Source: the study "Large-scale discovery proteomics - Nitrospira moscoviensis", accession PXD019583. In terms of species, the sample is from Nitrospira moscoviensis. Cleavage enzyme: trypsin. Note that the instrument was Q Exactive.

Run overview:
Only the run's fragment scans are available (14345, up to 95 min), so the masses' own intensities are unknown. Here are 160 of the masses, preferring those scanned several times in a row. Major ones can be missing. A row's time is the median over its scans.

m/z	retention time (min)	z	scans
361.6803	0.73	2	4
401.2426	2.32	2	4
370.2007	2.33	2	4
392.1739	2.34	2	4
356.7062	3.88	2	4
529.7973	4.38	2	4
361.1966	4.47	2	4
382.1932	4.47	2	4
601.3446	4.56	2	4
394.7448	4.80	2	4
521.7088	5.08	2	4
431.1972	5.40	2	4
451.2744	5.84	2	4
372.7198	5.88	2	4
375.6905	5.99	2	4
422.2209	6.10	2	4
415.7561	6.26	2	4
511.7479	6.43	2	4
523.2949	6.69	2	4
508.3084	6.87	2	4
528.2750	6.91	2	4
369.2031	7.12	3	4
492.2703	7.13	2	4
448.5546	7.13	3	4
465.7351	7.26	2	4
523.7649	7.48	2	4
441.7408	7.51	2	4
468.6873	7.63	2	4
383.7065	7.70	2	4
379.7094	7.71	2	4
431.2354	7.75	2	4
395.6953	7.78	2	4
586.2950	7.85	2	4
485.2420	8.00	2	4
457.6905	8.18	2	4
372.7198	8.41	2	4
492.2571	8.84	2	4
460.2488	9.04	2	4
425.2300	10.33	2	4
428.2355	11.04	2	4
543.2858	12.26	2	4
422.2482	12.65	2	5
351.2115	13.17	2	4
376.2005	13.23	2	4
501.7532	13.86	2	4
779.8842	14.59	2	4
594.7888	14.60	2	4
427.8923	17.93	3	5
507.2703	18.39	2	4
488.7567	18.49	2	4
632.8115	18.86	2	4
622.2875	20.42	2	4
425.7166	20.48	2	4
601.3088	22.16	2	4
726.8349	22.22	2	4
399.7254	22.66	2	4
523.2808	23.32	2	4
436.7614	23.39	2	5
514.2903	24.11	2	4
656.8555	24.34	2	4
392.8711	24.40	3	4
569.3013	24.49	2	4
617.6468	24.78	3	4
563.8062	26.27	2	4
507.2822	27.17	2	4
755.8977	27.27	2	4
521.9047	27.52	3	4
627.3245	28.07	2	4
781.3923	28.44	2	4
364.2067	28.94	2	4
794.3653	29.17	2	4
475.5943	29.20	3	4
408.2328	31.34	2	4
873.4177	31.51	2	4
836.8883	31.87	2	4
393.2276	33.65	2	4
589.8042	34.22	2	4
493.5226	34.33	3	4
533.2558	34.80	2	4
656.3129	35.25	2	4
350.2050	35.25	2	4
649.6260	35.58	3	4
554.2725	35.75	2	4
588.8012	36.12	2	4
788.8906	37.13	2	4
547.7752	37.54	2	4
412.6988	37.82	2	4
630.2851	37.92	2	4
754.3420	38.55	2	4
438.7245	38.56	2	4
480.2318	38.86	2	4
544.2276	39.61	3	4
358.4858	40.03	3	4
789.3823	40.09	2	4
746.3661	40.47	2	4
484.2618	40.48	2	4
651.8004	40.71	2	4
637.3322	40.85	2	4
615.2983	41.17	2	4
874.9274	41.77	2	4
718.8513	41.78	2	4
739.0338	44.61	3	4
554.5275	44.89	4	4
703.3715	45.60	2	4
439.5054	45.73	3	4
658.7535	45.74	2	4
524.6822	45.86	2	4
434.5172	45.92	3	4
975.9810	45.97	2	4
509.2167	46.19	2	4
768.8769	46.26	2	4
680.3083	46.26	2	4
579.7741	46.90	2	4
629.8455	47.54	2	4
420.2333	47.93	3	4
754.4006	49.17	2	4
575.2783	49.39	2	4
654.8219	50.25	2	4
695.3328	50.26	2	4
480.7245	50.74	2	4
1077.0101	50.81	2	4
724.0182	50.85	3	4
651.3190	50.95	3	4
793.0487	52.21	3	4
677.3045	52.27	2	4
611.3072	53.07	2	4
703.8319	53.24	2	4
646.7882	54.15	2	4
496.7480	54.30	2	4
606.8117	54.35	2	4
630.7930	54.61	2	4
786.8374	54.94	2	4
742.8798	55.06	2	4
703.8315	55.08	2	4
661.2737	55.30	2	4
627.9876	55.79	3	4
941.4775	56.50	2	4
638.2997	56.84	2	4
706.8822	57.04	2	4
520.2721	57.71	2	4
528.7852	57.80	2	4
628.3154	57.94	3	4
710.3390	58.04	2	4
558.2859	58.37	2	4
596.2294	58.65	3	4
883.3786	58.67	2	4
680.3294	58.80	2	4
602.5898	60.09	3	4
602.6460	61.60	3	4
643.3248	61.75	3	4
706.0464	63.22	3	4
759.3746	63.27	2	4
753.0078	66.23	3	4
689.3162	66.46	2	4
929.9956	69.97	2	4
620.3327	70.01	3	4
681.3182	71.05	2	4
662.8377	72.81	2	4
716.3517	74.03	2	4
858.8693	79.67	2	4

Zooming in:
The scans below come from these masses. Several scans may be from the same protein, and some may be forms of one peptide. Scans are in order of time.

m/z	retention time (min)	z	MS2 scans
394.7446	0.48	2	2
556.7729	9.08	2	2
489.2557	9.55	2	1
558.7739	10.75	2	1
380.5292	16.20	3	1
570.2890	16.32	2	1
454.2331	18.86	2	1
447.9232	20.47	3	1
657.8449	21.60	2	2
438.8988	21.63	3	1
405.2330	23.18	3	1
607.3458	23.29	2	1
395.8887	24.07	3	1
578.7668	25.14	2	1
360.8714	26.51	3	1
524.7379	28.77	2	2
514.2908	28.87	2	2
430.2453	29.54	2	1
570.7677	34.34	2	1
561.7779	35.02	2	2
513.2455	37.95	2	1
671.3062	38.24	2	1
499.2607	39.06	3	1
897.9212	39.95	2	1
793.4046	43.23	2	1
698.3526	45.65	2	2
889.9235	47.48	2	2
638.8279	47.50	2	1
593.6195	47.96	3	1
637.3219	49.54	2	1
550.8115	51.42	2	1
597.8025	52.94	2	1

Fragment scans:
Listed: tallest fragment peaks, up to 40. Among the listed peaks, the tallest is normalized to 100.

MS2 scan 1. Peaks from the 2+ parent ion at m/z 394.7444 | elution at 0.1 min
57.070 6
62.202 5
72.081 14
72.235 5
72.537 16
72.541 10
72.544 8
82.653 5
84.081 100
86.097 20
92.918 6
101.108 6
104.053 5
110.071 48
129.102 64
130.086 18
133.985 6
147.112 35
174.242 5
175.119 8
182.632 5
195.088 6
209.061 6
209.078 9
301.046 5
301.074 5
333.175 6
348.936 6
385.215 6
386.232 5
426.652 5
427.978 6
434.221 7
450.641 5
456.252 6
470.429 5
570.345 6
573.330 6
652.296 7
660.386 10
Interpreted peaks: 84.081 [imm K-NH3] | 86.097 [imm L/I] | 101.108 [a1] | 129.102 [y1-H2O] | 130.086 [y1-NH3] | 147.112 [y1] | 333.175 [y3] | 386.232 [precursor-NH3 2+] | 434.221 [y4] | 660.386 [y6]
Candidates: {"KLLTGEK": 0.98}
From: TIGR00266 family protein (NITMOv2_4561, A0A0K2GJ25)

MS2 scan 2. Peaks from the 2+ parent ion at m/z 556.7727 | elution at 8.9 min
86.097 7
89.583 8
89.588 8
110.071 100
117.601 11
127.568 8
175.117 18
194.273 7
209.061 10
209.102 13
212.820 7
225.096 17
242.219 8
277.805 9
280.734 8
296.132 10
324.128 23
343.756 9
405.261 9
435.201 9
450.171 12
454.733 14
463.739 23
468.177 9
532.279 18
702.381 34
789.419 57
Interpreted peaks: 86.097 [imm L/I] | 110.071 [imm H] | 175.117 [y1] | 209.102 [internal-AH] | 225.096 [internal-HS] | 296.132 [a3] | 324.128 [b3] | 450.171 [b5-H2O] | 454.733 [y10-H2O 2+] | 463.739 [y10 2+] | 468.177 [b5] | 532.279 [y6] | 702.381 [y8] | 789.419 [y9]
Candidates: {"DAHSGLTGGAAR": 0.99}
From: Putative Peptidase M20 (NITMOv2_4593, A0A0K2GJ51)

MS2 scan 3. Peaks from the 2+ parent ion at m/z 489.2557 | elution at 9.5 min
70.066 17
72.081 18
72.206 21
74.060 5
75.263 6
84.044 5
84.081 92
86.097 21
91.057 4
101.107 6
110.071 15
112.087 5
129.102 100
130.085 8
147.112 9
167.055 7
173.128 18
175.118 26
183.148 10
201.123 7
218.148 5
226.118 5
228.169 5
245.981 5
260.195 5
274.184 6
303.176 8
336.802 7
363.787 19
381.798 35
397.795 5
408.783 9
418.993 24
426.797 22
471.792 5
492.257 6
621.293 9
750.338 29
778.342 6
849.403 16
Interpreted peaks: 72.081 [imm V] | 84.044 [imm E-H2O] | 84.081 [imm K-NH3] | 101.107 [a1] | 112.087 [imm R-NH3] | 175.118 [y1] | 228.169 [b2] | 492.257 [y4] | 621.293 [y5] | 750.338 [y6] | 849.403 [y7]
Candidates: {"KVEEVMSR": 0.99}
From: CBS domain-containing protein (NITMOv2_1481, A0A0K2GAE2)

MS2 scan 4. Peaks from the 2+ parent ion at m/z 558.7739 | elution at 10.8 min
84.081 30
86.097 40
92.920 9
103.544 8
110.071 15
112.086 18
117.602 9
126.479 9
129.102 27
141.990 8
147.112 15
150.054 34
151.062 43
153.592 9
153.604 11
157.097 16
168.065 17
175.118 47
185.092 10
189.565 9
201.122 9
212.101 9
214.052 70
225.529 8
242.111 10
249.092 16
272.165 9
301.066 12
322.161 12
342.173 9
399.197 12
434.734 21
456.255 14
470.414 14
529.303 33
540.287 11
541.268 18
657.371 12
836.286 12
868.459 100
Interpreted peaks: 112.086 [imm R-NH3] | 175.118 [y1] | 185.092 [b2-CH4SO] | 249.092 [b2] | 434.734 [y8 2+] | 529.303 [y5] | 657.371 [y6] | 868.459 [y8]
Candidates: {"TM(+15.99)PNQPSAVR": 0.90}
From: Pyrroline-5-carboxylate reductase (proC, A0A0K2G8X8)

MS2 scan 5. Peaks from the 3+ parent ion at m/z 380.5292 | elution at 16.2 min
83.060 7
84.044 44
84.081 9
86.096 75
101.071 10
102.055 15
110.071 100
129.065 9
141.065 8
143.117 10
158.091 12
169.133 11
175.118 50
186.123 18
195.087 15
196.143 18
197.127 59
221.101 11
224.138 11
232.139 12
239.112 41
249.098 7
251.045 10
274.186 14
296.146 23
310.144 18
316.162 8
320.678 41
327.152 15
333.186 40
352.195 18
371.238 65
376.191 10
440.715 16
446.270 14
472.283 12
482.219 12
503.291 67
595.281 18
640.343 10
Interpreted peaks: 84.044 [imm E-H2O] | 86.096 [imm L/I] | 101.071 [a1] | 102.055 [imm E] | 110.071 [imm H] | 158.091 [y1-NH3] | 175.118 [y1] | 195.087 [internal-HG] | 224.138 [b2-H2O] | 232.139 [y2] | 310.144 [b5-H2O 2+] | 316.162 [y3-NH3] | 320.678 [y6 2+] | 333.186 [y3] | 376.191 [y7-H2O 2+] | 440.715 [y8-H2O 2+] | 446.270 [y4] | 482.219 [b4-H2O] | 503.291 [y5] | 640.343 [y6]
Candidates: {"QLEEHGITGR": 0.99}
From: Lon protease (lon, A0A0K2GGH6)
Likely interfering peptide: THLQDATPVR/3 at m/z 379.87, with 239.112 [b2] | 274.186 [y2] | 352.195 [b3] | 371.238 [y3] | 472.283 [y4] | 595.281 [b5]

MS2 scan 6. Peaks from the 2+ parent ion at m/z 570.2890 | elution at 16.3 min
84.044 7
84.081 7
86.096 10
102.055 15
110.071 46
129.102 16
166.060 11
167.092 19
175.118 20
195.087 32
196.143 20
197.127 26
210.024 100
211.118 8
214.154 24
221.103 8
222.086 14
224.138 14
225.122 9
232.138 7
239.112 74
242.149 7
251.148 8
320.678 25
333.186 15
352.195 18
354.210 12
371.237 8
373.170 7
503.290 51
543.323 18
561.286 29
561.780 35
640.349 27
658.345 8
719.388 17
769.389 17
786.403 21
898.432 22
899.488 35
The same neutral mass as scan 5, at another charge and at about the same time. The peaks in common include that scan's y1, y2, y3, y5, y6 and y6 2+.
Interpreted peaks: 84.044 [imm E-H2O] | 86.096 [imm L/I] | 102.055 [imm E] | 110.071 [imm H] | 167.092 [internal-HG-CO] | 175.118 [y1] | 195.087 [internal-HG] | 214.154 [a2] | 224.138 [b2-H2O] | 225.122 [b2-NH3] | 232.138 [y2] | 242.149 [b2] | 320.678 [y6 2+] | 333.186 [y3] | 503.290 [y5] | 561.286 [precursor-H2O 2+] | 561.780 [precursor-NH3 2+] | 640.349 [y6] | 769.389 [y7] | 898.432 [y8]
Candidates: {"QLEEHGITGR": 0.99}
From: Lon protease (lon, A0A0K2GGH6)
Likely interfering peptide: THLQDATPVR/2 at m/z 569.30, with 239.112 [b2] | 352.195 [b3] | 371.237 [y3] | 543.323 [y5] | 658.345 [y6] | 786.403 [y7] | 899.488 [y8]

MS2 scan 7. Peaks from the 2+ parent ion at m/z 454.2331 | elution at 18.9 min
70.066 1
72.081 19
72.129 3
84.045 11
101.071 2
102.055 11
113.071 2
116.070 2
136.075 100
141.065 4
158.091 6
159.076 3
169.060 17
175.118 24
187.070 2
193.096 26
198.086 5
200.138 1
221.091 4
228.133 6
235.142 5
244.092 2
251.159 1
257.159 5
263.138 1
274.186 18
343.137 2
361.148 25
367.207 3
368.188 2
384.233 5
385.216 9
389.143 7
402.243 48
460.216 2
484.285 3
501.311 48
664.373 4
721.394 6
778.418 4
Interpreted peaks: 72.081 [imm V] | 84.045 [imm E-H2O] | 101.071 [imm Q] | 102.055 [a1] | 136.075 [imm Y] | 158.091 [y1-NH3] | 159.076 [a2] | 169.060 [b2-H2O] | 175.118 [y1] | 187.070 [b2] | 193.096 [internal-GY-CO] | 200.138 [internal-VQ-CO] | 221.091 [internal-GY] | 228.133 [internal-VQ] | 235.142 [internal-YV-CO] | 244.092 [b3] | 251.159 [y4 2+] | 257.159 [y2-NH3] | 263.138 [internal-YV] | 274.186 [y2] | 384.233 [y3-H2O] | 385.216 [y3-NH3] | 389.143 [b4-H2O] | 402.243 [y3] | 484.285 [y4-NH3] | 501.311 [y4] | 664.373 [y5] | 721.394 [y6] | 778.418 [y7]
Candidates: {"EGGYVQVR": 0.99}
From: Large ribosomal subunit protein uL2 (rplB, A0A0K2GAK5)

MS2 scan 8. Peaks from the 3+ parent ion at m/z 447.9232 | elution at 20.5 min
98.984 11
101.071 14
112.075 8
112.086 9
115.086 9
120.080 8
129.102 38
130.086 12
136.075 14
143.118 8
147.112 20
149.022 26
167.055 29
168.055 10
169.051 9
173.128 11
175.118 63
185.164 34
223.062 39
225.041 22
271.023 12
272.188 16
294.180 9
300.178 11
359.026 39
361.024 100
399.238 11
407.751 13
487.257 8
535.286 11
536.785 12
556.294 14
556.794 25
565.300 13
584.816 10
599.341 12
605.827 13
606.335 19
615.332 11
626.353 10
Interpreted peaks: 112.086 [imm R-NH3] | 175.118 [y1] | 185.164 [a2] | 272.188 [y4 2+] | 399.238 [y6-NH3 2+] | 407.751 [y6 2+] | 556.294 [y9-H2O 2+] | 556.794 [y9-NH3 2+] | 565.300 [y9 2+] | 605.827 [y10-H2O 2+] | 606.335 [y10-NH3 2+]
Candidates: {"IVAEDRDVIRR": 0.90}
From: Uncharacterized protein (NITMOv2_2413, A0A0K2GD02)

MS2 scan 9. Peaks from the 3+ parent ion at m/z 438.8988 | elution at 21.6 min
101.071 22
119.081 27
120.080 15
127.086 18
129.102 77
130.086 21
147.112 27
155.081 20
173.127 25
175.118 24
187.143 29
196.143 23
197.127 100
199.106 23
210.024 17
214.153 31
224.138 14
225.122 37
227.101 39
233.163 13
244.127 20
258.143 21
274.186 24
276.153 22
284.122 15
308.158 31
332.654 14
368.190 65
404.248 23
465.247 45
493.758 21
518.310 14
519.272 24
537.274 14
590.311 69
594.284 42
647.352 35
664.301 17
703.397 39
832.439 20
Interpreted peaks: 101.071 [a1] | 127.086 [internal-GP-CO] | 129.102 [y1-H2O] | 130.086 [y1-NH3] | 147.112 [y1] | 155.081 [internal-GP] | 199.106 [internal-PE-CO] | 214.153 [a2] | 224.138 [b2-H2O] | 225.122 [b2-NH3] | 227.101 [internal-PE] | 244.127 [internal-DK] | 258.143 [y2-H2O] | 276.153 [y2] | 284.122 [internal-GPE] | 368.190 [b4-H2O] | 404.248 [y3] | 465.247 [y8 2+] | 493.758 [y9 2+] | 519.272 [y4] | 537.274 [y10 2+] | 590.311 [y5] | 594.284 [b6-H2O] | 703.397 [y6] | 832.439 [y7]
Candidates: {"QLSGPELADKEK": 0.99}
From: Large ribosomal subunit protein uL29 (rpmC, A0A0K2GAK8)

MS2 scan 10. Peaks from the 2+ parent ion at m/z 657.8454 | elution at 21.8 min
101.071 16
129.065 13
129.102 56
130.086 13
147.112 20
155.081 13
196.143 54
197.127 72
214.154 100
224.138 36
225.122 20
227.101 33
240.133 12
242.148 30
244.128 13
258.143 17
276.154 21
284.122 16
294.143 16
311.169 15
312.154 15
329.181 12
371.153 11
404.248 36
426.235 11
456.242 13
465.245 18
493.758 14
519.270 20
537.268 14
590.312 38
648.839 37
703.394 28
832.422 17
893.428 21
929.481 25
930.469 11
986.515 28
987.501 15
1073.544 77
Same neutral mass as scan 9, at another charge and at about the same time. Shared peaks include that scan's y3, y4, y5, y6, y7, y8 2+, y9 2+ and y10 2+.
Interpreted peaks: 101.071 [a1] | 129.102 [y1-H2O] | 130.086 [y1-NH3] | 147.112 [y1] | 155.081 [internal-GP] | 214.154 [a2] | 224.138 [b2-H2O] | 225.122 [b2-NH3] | 227.101 [internal-PE] | 242.148 [b2] | 244.128 [internal-DK] | 258.143 [y2-H2O] | 276.154 [y2] | 284.122 [internal-GPE] | 311.169 [b3-H2O] | 312.154 [b3-NH3] | 329.181 [b3] | 371.153 [internal-SGPE] | 404.248 [y3] | 456.242 [y8-H2O 2+] | 465.245 [y8 2+] | 493.758 [y9 2+] | 519.270 [y4] | 537.268 [y10 2+] | 590.312 [y5] | 648.839 [precursor-H2O 2+] | 703.394 [y6] | 832.422 [y7] | 893.428 [b9-H2O] | 929.481 [y8] | 986.515 [y9] | 1073.544 [y10]
Candidates: {"QLSGPELADKEK": 0.99}
From: Large ribosomal subunit protein uL29 (rpmC, A0A0K2GAK8)

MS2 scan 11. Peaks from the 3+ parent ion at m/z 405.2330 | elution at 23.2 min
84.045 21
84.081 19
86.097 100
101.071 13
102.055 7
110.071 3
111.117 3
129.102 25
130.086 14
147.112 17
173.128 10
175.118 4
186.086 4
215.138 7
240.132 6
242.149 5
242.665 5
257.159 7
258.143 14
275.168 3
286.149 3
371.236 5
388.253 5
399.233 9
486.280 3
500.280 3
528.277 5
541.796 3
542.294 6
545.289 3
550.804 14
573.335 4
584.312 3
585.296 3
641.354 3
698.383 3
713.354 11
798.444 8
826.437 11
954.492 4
Interpreted peaks: 84.045 [imm E-H2O] | 84.081 [imm K-NH3] | 86.097 [imm L/I] | 101.071 [imm Q] | 102.055 [imm E] | 129.102 [y1-H2O] | 130.086 [y1-NH3] | 147.112 [y1] | 186.086 [internal-GQ] | 215.138 [a2] | 242.149 [internal-QL] | 257.159 [y2-H2O] | 258.143 [y2-NH3] | 275.168 [y2] | 286.149 [internal-ER] | 371.236 [a3] | 388.253 [y3] | 399.233 [b3] | 486.280 [y8 2+] | 528.277 [internal-ERLE] | 541.796 [y9-H2O 2+] | 542.294 [y9-NH3 2+] | 550.804 [y9 2+] | 573.335 [y5] | 641.354 [b5] | 698.383 [b6] | 798.444 [y7-NH3] | 826.437 [b7]
Candidates: {"LERLEGQLQK": 0.99}
From: Uncharacterized protein (NITMOv2_2413, A0A0K2GD02)

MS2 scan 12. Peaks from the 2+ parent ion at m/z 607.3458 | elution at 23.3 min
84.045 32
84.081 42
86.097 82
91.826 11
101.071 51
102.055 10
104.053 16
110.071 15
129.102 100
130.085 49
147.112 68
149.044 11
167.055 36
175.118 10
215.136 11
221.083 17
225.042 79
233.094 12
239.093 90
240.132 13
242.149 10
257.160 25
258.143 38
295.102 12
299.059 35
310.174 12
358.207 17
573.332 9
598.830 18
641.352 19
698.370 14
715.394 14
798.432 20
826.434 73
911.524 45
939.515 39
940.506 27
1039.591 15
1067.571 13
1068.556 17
Same neutral mass as scan 11, in a different charge state and at about the same time. Recurring here: scan 11's b5, b6, b7, y1 and y5.
Interpreted peaks: 84.045 [imm E-H2O] | 84.081 [imm K-NH3] | 86.097 [imm L/I] | 101.071 [imm Q] | 102.055 [imm E] | 129.102 [y1-H2O] | 130.085 [y1-NH3] | 147.112 [y1] | 215.136 [a2] | 257.160 [y2-H2O] | 258.143 [y2-NH3] | 573.332 [y5] | 598.830 [precursor-NH3 2+] | 641.352 [b5] | 698.370 [b6] | 798.432 [y7-NH3] | 826.434 [b7] | 911.524 [a8] | 939.515 [b8] | 1067.571 [b9]
Candidates: {"LERLEGQLQK": 0.99}
From: Uncharacterized protein (NITMOv2_2413, A0A0K2GD02)

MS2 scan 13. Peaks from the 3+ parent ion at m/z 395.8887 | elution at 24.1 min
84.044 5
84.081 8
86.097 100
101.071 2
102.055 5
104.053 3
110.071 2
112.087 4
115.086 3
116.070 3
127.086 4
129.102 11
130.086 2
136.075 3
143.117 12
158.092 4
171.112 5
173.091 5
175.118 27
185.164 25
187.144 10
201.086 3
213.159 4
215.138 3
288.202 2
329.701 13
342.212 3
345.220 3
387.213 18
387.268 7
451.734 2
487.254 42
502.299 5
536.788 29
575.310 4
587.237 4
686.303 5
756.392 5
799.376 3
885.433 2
Against scan 8, this peptide measures about 156.10 Da lighter. Shared peaks include scan 8's y1. Moved by the same mass, divided by the ion's charge: that scan's y6 2+ to 329.701 (y5 2+ here), y9 2+ to 487.254 (y8 2+ here).
Interpreted peaks: 84.044 [imm E-H2O] | 86.097 [imm L/I] | 102.055 [imm E] | 112.087 [imm R-NH3] | 143.117 [internal-VA-CO] | 158.092 [y1-NH3] | 171.112 [internal-VA] | 173.091 [internal-AE-CO] | 175.118 [y1] | 185.164 [a2] | 201.086 [internal-AE] | 213.159 [b2] | 288.202 [y2] | 329.701 [y5 2+] | 387.213 [y6 2+] | 387.268 [y3] | 451.734 [y7 2+] | 487.254 [y8 2+] | 502.299 [y4] | 536.788 [y9 2+] | 756.392 [y6-NH3] | 885.433 [y7-NH3]
Candidates: {"IVAEDRDVIR": 0.99}
From: Uncharacterized protein (NITMOv2_2413, A0A0K2GD02)

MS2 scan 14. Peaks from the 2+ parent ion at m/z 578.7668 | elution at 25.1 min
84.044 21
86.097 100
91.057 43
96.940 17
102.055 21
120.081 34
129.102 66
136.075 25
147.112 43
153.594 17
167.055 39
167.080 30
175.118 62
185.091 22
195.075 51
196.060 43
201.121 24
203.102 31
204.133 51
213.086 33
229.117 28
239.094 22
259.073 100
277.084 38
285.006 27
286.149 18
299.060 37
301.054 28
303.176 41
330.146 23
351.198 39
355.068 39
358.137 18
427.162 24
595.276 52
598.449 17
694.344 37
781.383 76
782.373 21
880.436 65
Interpreted peaks: 84.044 [imm E-H2O] | 102.055 [a1] | 136.075 [imm Y] | 175.118 [y1] | 213.086 [b2-CH4SO] | 259.073 [b2-H2O] | 277.084 [b2] | 286.149 [y2-NH3] | 303.176 [y2] | 358.137 [b3-H2O] | 595.276 [y4] | 694.344 [y5] | 781.383 [y6] | 880.436 [y7]
Candidates: {"EM(+15.99)VSVYEQR": 0.99}
From: Ribbon-helix-helix protein CopG domain-containing protein (NITMOv2_1575, A0A0K2GAV9)

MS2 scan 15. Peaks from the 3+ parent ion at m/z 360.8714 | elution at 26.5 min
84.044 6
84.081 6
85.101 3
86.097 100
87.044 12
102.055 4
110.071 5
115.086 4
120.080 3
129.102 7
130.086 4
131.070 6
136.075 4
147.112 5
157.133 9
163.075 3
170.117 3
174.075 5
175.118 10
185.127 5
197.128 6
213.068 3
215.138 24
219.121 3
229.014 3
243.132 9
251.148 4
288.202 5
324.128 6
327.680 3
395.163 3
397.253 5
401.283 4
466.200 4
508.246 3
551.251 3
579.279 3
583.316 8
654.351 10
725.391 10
Interpreted peaks: 84.044 [imm E-H2O] | 84.081 [imm K-NH3] | 86.097 [imm L/I] | 102.055 [imm E] | 110.071 [imm H] | 129.102 [y1-H2O] | 130.086 [y1-NH3] | 147.112 [y1] | 157.133 [internal-LA-CO] | 185.127 [internal-LA] | 215.138 [a2] | 243.132 [b2] | 251.148 [internal-HI] | 324.128 [internal-GEH] | 327.680 [y6 2+] | 395.163 [internal-AGEH] | 397.253 [y3] | 583.316 [y5] | 654.351 [y6] | 725.391 [y7]
Candidates: {"IELAAGEHIK": 0.99}
From: TIGR00266 family protein (NITMOv2_4561, A0A0K2GJ25)

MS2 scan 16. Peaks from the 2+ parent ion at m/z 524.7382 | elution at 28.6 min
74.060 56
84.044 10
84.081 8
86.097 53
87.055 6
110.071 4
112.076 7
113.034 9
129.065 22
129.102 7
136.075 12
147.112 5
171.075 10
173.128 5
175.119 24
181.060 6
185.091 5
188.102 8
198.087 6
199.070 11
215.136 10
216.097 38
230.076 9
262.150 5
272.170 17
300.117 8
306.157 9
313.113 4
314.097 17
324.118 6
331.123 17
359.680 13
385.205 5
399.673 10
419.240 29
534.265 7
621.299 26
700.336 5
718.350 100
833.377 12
Interpreted peaks: 74.060 [a1] | 86.097 [imm L/I] | 87.055 [imm N] | 175.119 [y1] | 185.091 [internal-PS] | 188.102 [a2] | 198.087 [b2-H2O] | 199.070 [b2-NH3] | 216.097 [b2] | 230.076 [internal-ND] | 300.117 [internal-DPS] | 306.157 [y2] | 313.113 [b3-H2O] | 314.097 [b3-NH3] | 331.123 [b3] | 359.680 [y6 2+] | 419.240 [y3] | 534.265 [y4] | 621.299 [y5] | 700.336 [y6-H2O] | 718.350 [y6] | 833.377 [y7]
Candidates: {"TNDPSDIMR": 0.99}
From: Putative Peptidase M20 (NITMOv2_4593, A0A0K2GJ51)

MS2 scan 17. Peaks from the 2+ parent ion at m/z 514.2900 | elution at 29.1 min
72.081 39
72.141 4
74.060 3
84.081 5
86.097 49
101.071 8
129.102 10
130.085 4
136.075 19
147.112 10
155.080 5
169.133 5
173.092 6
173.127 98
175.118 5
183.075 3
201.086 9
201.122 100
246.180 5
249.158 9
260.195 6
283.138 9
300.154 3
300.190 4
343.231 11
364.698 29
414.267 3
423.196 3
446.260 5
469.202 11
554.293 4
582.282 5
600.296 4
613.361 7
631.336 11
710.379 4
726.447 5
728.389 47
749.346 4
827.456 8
Interpreted peaks: 72.081 [imm V] | 74.060 [a1] | 84.081 [imm K-NH3] | 86.097 [imm L/I] | 101.071 [imm Q] | 129.102 [y1-H2O] | 130.085 [y1-NH3] | 147.112 [y1] | 155.080 [internal-PG] | 173.127 [a2] | 201.122 [b2] | 260.195 [y2] | 283.138 [internal-PGQ] | 300.154 [internal-GEL] | 300.190 [b3] | 364.698 [y7 2+] | 446.260 [y4] | 469.202 [internal-PGQGE] | 582.282 [internal-PGQGEL] | 631.336 [y6] | 710.379 [y7-H2O] | 728.389 [y7] | 827.456 [y8]
Candidates: {"TVVPGQGELK": 0.99}
From: Putative Peptidase M20 (NITMOv2_4593, A0A0K2GJ51)

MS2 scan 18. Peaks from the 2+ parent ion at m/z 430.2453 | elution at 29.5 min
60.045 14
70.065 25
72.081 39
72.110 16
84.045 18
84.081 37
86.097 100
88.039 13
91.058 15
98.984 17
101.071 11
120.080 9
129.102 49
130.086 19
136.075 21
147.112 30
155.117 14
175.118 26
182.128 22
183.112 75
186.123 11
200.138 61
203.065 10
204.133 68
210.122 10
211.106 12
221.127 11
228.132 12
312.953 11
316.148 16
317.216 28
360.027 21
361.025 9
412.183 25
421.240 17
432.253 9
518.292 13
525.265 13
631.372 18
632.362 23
Interpreted peaks: 60.045 [imm S] | 72.081 [imm V] | 84.045 [imm Q-NH3] | 84.081 [imm K-NH3] | 86.097 [imm L/I] | 88.039 [imm D] | 101.071 [a1] | 129.102 [y1-H2O] | 130.086 [y1-NH3] | 147.112 [y1] | 186.123 [y2-H2O] | 200.138 [a2] | 203.065 [internal-SD] | 204.133 [y2] | 210.122 [b2-H2O] | 211.106 [b2-NH3] | 228.132 [b2] | 316.148 [internal-SDI] | 317.216 [y3] | 412.183 [b4-H2O] | 421.240 [precursor-H2O 2+] | 525.265 [b5-H2O] | 632.362 [y6]
Candidates: {"QVSDILGK": 0.99}
From: Lon protease (lon, A0A0K2GGH6)

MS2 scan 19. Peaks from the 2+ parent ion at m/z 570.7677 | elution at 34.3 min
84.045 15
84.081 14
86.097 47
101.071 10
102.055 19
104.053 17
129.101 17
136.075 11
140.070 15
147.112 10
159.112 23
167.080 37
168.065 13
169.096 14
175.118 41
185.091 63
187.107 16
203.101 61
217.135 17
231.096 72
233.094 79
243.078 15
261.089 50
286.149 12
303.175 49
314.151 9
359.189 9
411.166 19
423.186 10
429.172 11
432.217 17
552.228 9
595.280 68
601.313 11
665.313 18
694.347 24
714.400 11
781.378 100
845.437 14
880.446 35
Against scan 14, the neutral mass is about 16.00 Da lighter. The peaks in common include scan 14's y1, y2, y4, y5, y6 and y7. Moved by the same mass: scan 14's b2 to 261.089.
Interpreted peaks: 84.045 [imm E-H2O] | 101.071 [imm Q] | 102.055 [a1] | 104.053 [imm M] | 136.075 [imm Y] | 159.112 [internal-VS-CO] | 169.096 [internal-VS-H2O] | 175.118 [y1] | 187.107 [internal-VS] | 233.094 [a2] | 243.078 [b2-H2O] | 261.089 [b2] | 286.149 [y2-NH3] | 303.175 [y2] | 432.217 [y3] | 595.280 [y4] | 694.347 [y5] | 781.378 [y6] | 880.446 [y7]
Candidates: {"EMVSVYEQR": 0.99}
From: Ribbon-helix-helix protein CopG domain-containing protein (NITMOv2_1575, A0A0K2GAV9)

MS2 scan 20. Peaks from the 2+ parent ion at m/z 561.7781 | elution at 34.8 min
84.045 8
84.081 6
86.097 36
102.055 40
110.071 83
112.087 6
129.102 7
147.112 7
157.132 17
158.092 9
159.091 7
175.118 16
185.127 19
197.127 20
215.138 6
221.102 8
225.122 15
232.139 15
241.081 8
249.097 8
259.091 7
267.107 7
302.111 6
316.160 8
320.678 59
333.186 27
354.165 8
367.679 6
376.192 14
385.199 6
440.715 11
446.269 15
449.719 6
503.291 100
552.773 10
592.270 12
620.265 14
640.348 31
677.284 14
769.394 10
Relative to scan 6, this peptide measures about 17.02 Da lighter. Recurring here: scan 6's y1, y2, y3, y5, y6, y6 2+ and y7. Moved by the same mass: that scan's b2 to 225.122.
Interpreted peaks: 84.045 [a1] | 86.097 [imm L/I] | 102.055 [imm E] | 110.071 [imm H] | 112.087 [imm R-NH3] | 158.092 [y1-NH3] | 175.118 [y1] | 197.127 [a2] | 215.138 [internal-IT] | 225.122 [b2] | 232.139 [y2] | 241.081 [internal-EE-H2O] | 249.097 [internal-EH-H2O] | 259.091 [internal-EE] | 267.107 [internal-EH] | 316.160 [y3-NH3] | 320.678 [y6 2+] | 333.186 [y3] | 354.165 [b3] | 376.192 [y7-H2O 2+] | 385.199 [y7 2+] | 440.715 [y8-H2O 2+] | 446.269 [y4] | 449.719 [y8 2+] | 503.291 [y5] | 552.773 [precursor-H2O 2+] | 592.270 [a5] | 620.265 [b5] | 640.348 [y6] | 677.284 [b6] | 769.394 [y7]
Candidates: {"(-17.03)-QLEEHGITGR": 0.99}
From: Lon protease (lon, A0A0K2GGH6)

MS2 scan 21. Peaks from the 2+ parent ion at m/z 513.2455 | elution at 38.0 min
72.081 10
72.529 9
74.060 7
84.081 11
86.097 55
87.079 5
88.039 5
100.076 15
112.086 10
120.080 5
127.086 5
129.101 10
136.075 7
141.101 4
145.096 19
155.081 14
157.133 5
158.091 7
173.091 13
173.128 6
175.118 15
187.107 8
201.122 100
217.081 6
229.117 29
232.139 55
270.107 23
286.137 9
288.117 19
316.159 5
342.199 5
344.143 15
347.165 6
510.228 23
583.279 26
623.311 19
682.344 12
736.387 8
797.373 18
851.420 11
Interpreted peaks: 72.081 [imm V] | 74.060 [imm T] | 86.097 [imm L/I] | 88.039 [a1] | 112.086 [imm R-NH3] | 136.075 [imm Y] | 158.091 [y1-NH3] | 175.118 [y1] | 187.107 [internal-VS] | 201.122 [a2] | 229.117 [b2] | 232.139 [y2] | 316.159 [y3-NH3] | 344.143 [b3] | 583.279 [y5] | 682.344 [y6] | 797.373 [y7]
Candidates: {"DIDVSYTGR": 0.99}
From: Spore protein YkvP/CgeB glycosyl transferase-like domain-containing protein (NITMOv2_3517, A0A0K2GGE9)
Likely interfering peptide: ATDLLYDGR/2 at m/z 512.26, with 173.091 [b2] | 288.117 [b3] | 347.165 [y3] | 510.228 [y4] | 623.311 [y5] | 851.420 [y7]

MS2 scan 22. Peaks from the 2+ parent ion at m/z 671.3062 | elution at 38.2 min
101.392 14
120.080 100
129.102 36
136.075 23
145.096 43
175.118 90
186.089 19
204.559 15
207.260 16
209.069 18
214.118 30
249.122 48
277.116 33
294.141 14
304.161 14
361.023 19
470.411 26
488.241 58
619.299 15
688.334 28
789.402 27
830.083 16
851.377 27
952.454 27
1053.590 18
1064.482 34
Interpreted peaks: 120.080 [imm F] | 136.075 [imm Y] | 175.118 [y1] | 214.118 [internal-GGV] | 249.122 [a2] | 277.116 [b2] | 488.241 [y4] | 688.334 [y6] | 851.377 [y7] | 1064.482 [y10]
Candidates: {"FEGGVYAEPTDR isolated at M+1": 0.75, "none of these": 0.25}
From: Spore protein YkvP/CgeB glycosyl transferase-like domain-containing protein (NITMOv2_3517, A0A0K2GGE9), if the peptide is right

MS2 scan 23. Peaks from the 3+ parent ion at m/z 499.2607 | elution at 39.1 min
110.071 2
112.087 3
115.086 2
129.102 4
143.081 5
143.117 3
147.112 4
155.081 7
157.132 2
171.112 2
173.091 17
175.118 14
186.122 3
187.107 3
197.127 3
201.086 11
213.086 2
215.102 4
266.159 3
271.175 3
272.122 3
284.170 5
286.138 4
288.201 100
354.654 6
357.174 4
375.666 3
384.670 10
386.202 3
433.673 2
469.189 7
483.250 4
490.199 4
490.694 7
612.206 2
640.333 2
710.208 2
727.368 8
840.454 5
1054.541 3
Interpreted peaks: 110.071 [imm H] | 129.102 [y1-H2O] | 147.112 [y1] | 173.091 [a2] | 201.086 [b2] | 266.159 [y2-H2O] | 272.122 [b3] | 284.170 [y2] | 286.138 [internal-AVD] | 357.174 [internal-VQE] | 640.333 [y5] | 727.368 [y6] | 840.454 [y7] | 1054.541 [y9]
Candidates: {"AEAAVDVLSVQEHK": 0.99}
From: Transcriptional regulatory protein DevR (DosR) (devR, A0A0K2GH63)

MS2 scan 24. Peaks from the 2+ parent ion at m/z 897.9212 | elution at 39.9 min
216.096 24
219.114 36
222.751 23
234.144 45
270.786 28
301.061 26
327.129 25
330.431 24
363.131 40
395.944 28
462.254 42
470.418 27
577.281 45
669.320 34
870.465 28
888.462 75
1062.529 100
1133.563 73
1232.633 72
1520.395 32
Interpreted peaks: 216.096 [internal-SGA] | 234.144 [y2] | 327.129 [b4-H2O] | 363.131 [internal-SGAM(+15.99)] | 462.254 [y4] | 577.281 [y5] | 669.320 [b8-CH4SO] | 888.462 [y8] | 1062.529 [y10] | 1133.563 [y11] | 1232.633 [y12]
Candidates: {"AESGAM(+15.99)VASSPTIDVESK": 0.90}
From: TIGR00266 family protein (NITMOv2_4561, A0A0K2GJ25)

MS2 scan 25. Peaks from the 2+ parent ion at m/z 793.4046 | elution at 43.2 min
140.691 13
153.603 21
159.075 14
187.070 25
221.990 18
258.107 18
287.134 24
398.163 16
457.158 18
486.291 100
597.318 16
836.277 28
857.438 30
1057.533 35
Interpreted peaks: 159.075 [b2] | 187.070 [internal-GE] | 258.107 [internal-EQ] | 287.134 [b4] | 398.163 [b5-H2O] | 486.291 [y4] | 597.318 [y5-NH3] | 857.438 [y7] | 1057.533 [y9]
Candidates: {"GTAGEITVNEQPLEK": 0.90}
From: Small ribosomal subunit protein uS9 (rpsI, A0A0K2GB35)

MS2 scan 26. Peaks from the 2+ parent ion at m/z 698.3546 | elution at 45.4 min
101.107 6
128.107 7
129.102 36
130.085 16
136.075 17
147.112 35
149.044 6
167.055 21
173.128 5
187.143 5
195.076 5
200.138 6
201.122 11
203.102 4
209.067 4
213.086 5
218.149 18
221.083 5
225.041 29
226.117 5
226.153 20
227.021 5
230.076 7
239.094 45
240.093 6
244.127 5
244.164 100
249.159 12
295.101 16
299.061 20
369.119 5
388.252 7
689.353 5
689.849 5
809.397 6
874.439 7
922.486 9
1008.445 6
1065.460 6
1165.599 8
Interpreted peaks: -
Candidates: no confident match

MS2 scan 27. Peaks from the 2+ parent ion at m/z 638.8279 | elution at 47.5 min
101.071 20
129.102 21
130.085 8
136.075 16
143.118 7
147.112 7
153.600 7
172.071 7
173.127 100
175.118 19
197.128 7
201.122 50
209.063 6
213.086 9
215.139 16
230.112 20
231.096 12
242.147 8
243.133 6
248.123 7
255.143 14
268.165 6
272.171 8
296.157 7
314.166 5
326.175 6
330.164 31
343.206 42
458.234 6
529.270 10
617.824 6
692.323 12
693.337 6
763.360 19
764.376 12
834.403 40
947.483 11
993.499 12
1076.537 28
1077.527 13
Interpreted peaks: 136.075 [imm Y] | 173.127 [a2] | 175.118 [y1] | 201.122 [b2] | 215.139 [internal-EI-CO] | 243.133 [internal-EI] | 255.143 [y2-NH3] | 272.171 [y2] | 296.157 [internal-EIA-H2O] | 314.166 [internal-EIA] | 326.175 [y3-NH3] | 330.164 [b3] | 343.206 [y3] | 458.234 [y4] | 529.270 [y5] | 692.323 [y6] | 763.360 [y7] | 834.403 [y8] | 947.483 [y9] | 1076.537 [y10]
Candidates: {"TVEIAAYADAPR": 0.99}
From: Putative Carboxymethylenebutenolidase (NITMOv2_2241, A0A0K2GDG4)

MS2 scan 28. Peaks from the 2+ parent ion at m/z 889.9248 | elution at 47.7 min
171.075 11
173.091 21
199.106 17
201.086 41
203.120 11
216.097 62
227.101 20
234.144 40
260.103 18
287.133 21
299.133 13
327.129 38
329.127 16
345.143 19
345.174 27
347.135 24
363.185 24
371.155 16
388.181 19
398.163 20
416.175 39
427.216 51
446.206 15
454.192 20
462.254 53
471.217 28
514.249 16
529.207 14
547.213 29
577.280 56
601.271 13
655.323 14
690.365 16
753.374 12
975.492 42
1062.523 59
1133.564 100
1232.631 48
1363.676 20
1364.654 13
Relative to scan 24, this peptide measures about 15.99 Da lighter. Shared peaks include that scan's y2, y4, y5, y10, y11 and y12.
Interpreted peaks: 173.091 [a2] | 199.106 [internal-PT] | 201.086 [b2] | 216.097 [internal-SGA] | 234.144 [y2] | 260.103 [internal-GAM] | 327.129 [b4-H2O] | 345.143 [b4] | 345.174 [y3-H2O] | 347.135 [internal-SGAM] | 363.185 [y3] | 388.181 [a5] | 398.163 [b5-H2O] | 416.175 [b5] | 427.216 [internal-PTID] | 462.254 [y4] | 529.207 [b6-H2O] | 547.213 [b6] | 577.280 [y5] | 655.323 [internal-PTIDVE] | 690.365 [y6] | 975.492 [y9] | 1062.523 [y10] | 1133.564 [y11] | 1232.631 [y12] | 1363.676 [y13]
Candidates: {"AESGAMVASSPTIDVESK": 0.99}
From: TIGR00266 family protein (NITMOv2_4561, A0A0K2GJ25)

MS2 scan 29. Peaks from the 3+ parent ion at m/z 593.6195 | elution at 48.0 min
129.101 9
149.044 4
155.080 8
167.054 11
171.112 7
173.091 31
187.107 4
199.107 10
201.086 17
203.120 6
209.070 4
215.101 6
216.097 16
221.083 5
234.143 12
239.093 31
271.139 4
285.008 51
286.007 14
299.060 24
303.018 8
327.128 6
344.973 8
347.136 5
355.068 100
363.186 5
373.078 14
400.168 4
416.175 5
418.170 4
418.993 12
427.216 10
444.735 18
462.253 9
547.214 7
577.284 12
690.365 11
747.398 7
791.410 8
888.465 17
The same neutral mass as scan 28, at another charge and at about the same time. Shared peaks include that scan's b2, b5, b6, y2, y3, y4, y5 and y6.
Interpreted peaks: 129.101 [y1-H2O] | 173.091 [a2] | 201.086 [b2] | 216.097 [internal-SGA] | 234.143 [y2] | 327.128 [b4-H2O] | 347.136 [internal-SGAM] | 363.186 [y3] | 416.175 [b5] | 427.216 [internal-PTID] | 444.735 [y8 2+] | 462.253 [y4] | 547.214 [b6] | 577.284 [y5] | 690.365 [y6] | 791.410 [y7] | 888.465 [y8]
Candidates: {"AESGAMVASSPTIDVESK": 0.99}
From: TIGR00266 family protein (NITMOv2_4561, A0A0K2GJ25)

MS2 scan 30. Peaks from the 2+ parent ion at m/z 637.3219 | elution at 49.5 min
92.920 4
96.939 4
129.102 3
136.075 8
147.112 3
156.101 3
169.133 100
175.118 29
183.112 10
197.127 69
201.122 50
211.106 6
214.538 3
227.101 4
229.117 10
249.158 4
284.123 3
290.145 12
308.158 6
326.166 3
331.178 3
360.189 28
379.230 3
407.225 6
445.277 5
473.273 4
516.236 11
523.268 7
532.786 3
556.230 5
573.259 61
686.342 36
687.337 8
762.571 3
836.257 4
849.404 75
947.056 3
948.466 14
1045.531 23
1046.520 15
Interpreted peaks: 136.075 [imm Y] | 169.133 [internal-VP-CO] | 175.118 [y1] | 197.127 [internal-VP] | 201.122 [a2] | 211.106 [b2-H2O] | 227.101 [internal-PE] | 229.117 [b2] | 284.123 [internal-GPE] | 290.145 [y2] | 308.158 [b3-H2O] | 326.166 [b3] | 360.189 [internal-PVY] | 407.225 [b4-H2O] | 473.273 [internal-PVYL] | 516.236 [y4] | 523.268 [y9 2+] | 556.230 [y5-NH3] | 573.259 [y5] | 686.342 [y6] | 849.404 [y7] | 948.466 [y8] | 1045.531 [y9]
Candidates: {"EVPVYLGPEDR": 0.99}
From: Putative Hydrolase with N-terminal DNA-binding domain (NITMOv2_4601, A0A0K2GJ50)

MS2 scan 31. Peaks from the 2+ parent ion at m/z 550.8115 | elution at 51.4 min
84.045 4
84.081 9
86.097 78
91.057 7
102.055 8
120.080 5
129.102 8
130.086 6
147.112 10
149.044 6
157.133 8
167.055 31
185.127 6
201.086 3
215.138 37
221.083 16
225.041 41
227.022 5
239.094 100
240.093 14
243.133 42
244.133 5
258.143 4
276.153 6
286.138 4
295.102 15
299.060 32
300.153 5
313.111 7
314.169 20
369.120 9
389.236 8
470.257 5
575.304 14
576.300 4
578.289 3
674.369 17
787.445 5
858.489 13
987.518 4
Interpreted peaks: 84.045 [imm E-H2O] | 84.081 [imm K-NH3] | 86.097 [imm L/I] | 102.055 [imm E] | 129.102 [y1-H2O] | 130.086 [y1-NH3] | 147.112 [y1] | 157.133 [internal-AI-CO] | 185.127 [internal-AI] | 201.086 [internal-EA] | 215.138 [a2] | 243.133 [b2] | 258.143 [y2-H2O] | 276.153 [y2] | 286.138 [internal-VGE] | 300.153 [internal-GEL] | 314.169 [b3] | 389.236 [y3] | 575.304 [y5] | 674.369 [y6] | 787.445 [y7] | 858.489 [y8] | 987.518 [y9]
Candidates: {"LEAIVGELEK": 0.99}
From: Exodeoxyribonuclease 7 small subunit (xseB, A0A0K2GIV3)

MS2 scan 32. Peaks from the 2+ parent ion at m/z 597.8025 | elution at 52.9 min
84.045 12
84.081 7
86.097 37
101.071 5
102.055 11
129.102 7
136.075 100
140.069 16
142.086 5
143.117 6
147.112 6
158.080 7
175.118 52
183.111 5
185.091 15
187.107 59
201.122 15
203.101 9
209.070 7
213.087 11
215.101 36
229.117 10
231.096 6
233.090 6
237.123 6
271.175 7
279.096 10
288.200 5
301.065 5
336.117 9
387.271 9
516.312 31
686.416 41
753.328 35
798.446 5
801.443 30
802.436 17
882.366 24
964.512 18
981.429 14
Interpreted peaks: 84.045 [imm E-H2O] | 86.097 [imm L/I] | 102.055 [a1] | 136.075 [imm Y] | 175.118 [y1] | 201.122 [internal-EV-CO] | 203.101 [a2] | 213.087 [b2-H2O] | 229.117 [internal-EV] | 231.096 [b2] | 271.175 [y2-NH3] | 279.096 [internal-YD] | 288.200 [y2] | 336.117 [internal-YDG] | 387.271 [y3] | 516.312 [y4] | 686.416 [y6] | 801.443 [y7] | 964.512 [y8]
Candidates: {"ETYDGIEVIR": 0.99}
From: Putative UDP-alpha-N-acetylglucosamine 3-alpha-N-acetyl-L-fucosaminyltransferase (NITMOv2_3490, A0A0K2GGZ6)

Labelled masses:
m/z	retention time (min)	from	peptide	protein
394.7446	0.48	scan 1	KLLTGEK	TIGR00266 family protein (A0A0K2GJ25)
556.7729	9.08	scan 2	DAHSGLTGGAAR	Putative Peptidase M20 (A0A0K2GJ51)
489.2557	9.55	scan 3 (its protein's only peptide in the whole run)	KVEEVMSR	CBS domain-containing protein (A0A0K2GAE2) (rests on one peptide)
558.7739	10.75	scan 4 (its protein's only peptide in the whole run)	TM(+15.99)PNQPSAVR	proC (rests on one peptide)
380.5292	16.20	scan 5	QLEEHGITGR	lon
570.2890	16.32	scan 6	QLEEHGITGR	lon
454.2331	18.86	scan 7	EGGYVQVR	rplB
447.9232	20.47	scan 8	IVAEDRDVIRR	Uncharacterized protein (A0A0K2GD02)
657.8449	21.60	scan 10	QLSGPELADKEK	rpmC
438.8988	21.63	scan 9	QLSGPELADKEK	rpmC
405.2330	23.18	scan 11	LERLEGQLQK	Uncharacterized protein (A0A0K2GD02)
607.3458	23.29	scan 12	LERLEGQLQK	Uncharacterized protein (A0A0K2GD02)
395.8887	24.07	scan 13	IVAEDRDVIR	Uncharacterized protein (A0A0K2GD02)
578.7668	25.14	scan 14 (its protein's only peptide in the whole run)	EM(+15.99)VSVYEQR	Ribbon-helix-helix protein CopG domain-containing protein (A0A0K2GAV9) (rests on one peptide)
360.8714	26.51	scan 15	IELAAGEHIK	TIGR00266 family protein (A0A0K2GJ25)
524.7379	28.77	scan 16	TNDPSDIMR	Putative Peptidase M20 (A0A0K2GJ51)
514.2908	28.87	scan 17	TVVPGQGELK	Putative Peptidase M20 (A0A0K2GJ51)
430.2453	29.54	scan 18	QVSDILGK	lon
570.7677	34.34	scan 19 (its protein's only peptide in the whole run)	EMVSVYEQR	Ribbon-helix-helix protein CopG domain-containing protein (A0A0K2GAV9) (rests on one peptide)
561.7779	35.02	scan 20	(-17.03)-QLEEHGITGR	lon
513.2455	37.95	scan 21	DIDVSYTGR	Spore protein YkvP/CgeB glycosyl transferase-like domain-containing protein (A0A0K2GGE9)
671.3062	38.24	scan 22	FEGGVYAEPTDR isolated at M+1 (uncertain)	Spore protein YkvP/CgeB glycosyl transferase-like domain-containing protein (A0A0K2GGE9), if the peptide is right
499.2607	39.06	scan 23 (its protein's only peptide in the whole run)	AEAAVDVLSVQEHK	devR (rests on one peptide)
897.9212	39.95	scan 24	AESGAM(+15.99)VASSPTIDVESK	TIGR00266 family protein (A0A0K2GJ25)
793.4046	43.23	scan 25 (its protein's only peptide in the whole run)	GTAGEITVNEQPLEK	rpsI (rests on one peptide)
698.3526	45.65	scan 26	unknown	-
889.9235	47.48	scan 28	AESGAMVASSPTIDVESK	TIGR00266 family protein (A0A0K2GJ25)
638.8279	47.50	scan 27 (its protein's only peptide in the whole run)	TVEIAAYADAPR	Putative Carboxymethylenebutenolidase (A0A0K2GDG4) (rests on one peptide)
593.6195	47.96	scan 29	AESGAMVASSPTIDVESK	TIGR00266 family protein (A0A0K2GJ25)
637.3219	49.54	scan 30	EVPVYLGPEDR	Putative Hydrolase with N-terminal DNA-binding domain (A0A0K2GJ50)
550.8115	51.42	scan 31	LEAIVGELEK	xseB
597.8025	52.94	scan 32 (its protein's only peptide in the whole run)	ETYDGIEVIR	Putative UDP-alpha-N-acetylglucosamine 3-alpha-N-acetyl-L-fucosaminyltransferase (A0A0K2GGZ6) (rests on one peptide)

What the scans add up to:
- Scans 1, 15, 24, 28 and 29: 3 peptides of TIGR00266 family protein (NITMOv2_4561, A0A0K2GJ25). These scans cover residues 16-43 and 55-61 of its 227 residues.
- Scans 2, 16 and 17: 3 peptides of Putative Peptidase M20 (NITMOv2_4593, A0A0K2GJ51). These scans cover residues 210-221, 283-291 and 315-324 of its 455 residues.
- Scans 5, 6, 18 and 20: 2 peptides of Lon protease (lon, A0A0K2GGH6). These scans cover residues 207-214 and 523-532 of its 835 residues.
- Scans 8, 11, 12 and 13: 3 peptides of Uncharacterized protein (NITMOv2_2413, A0A0K2GD02). These scans cover residues 36-45 and 63-73 of its 100 residues.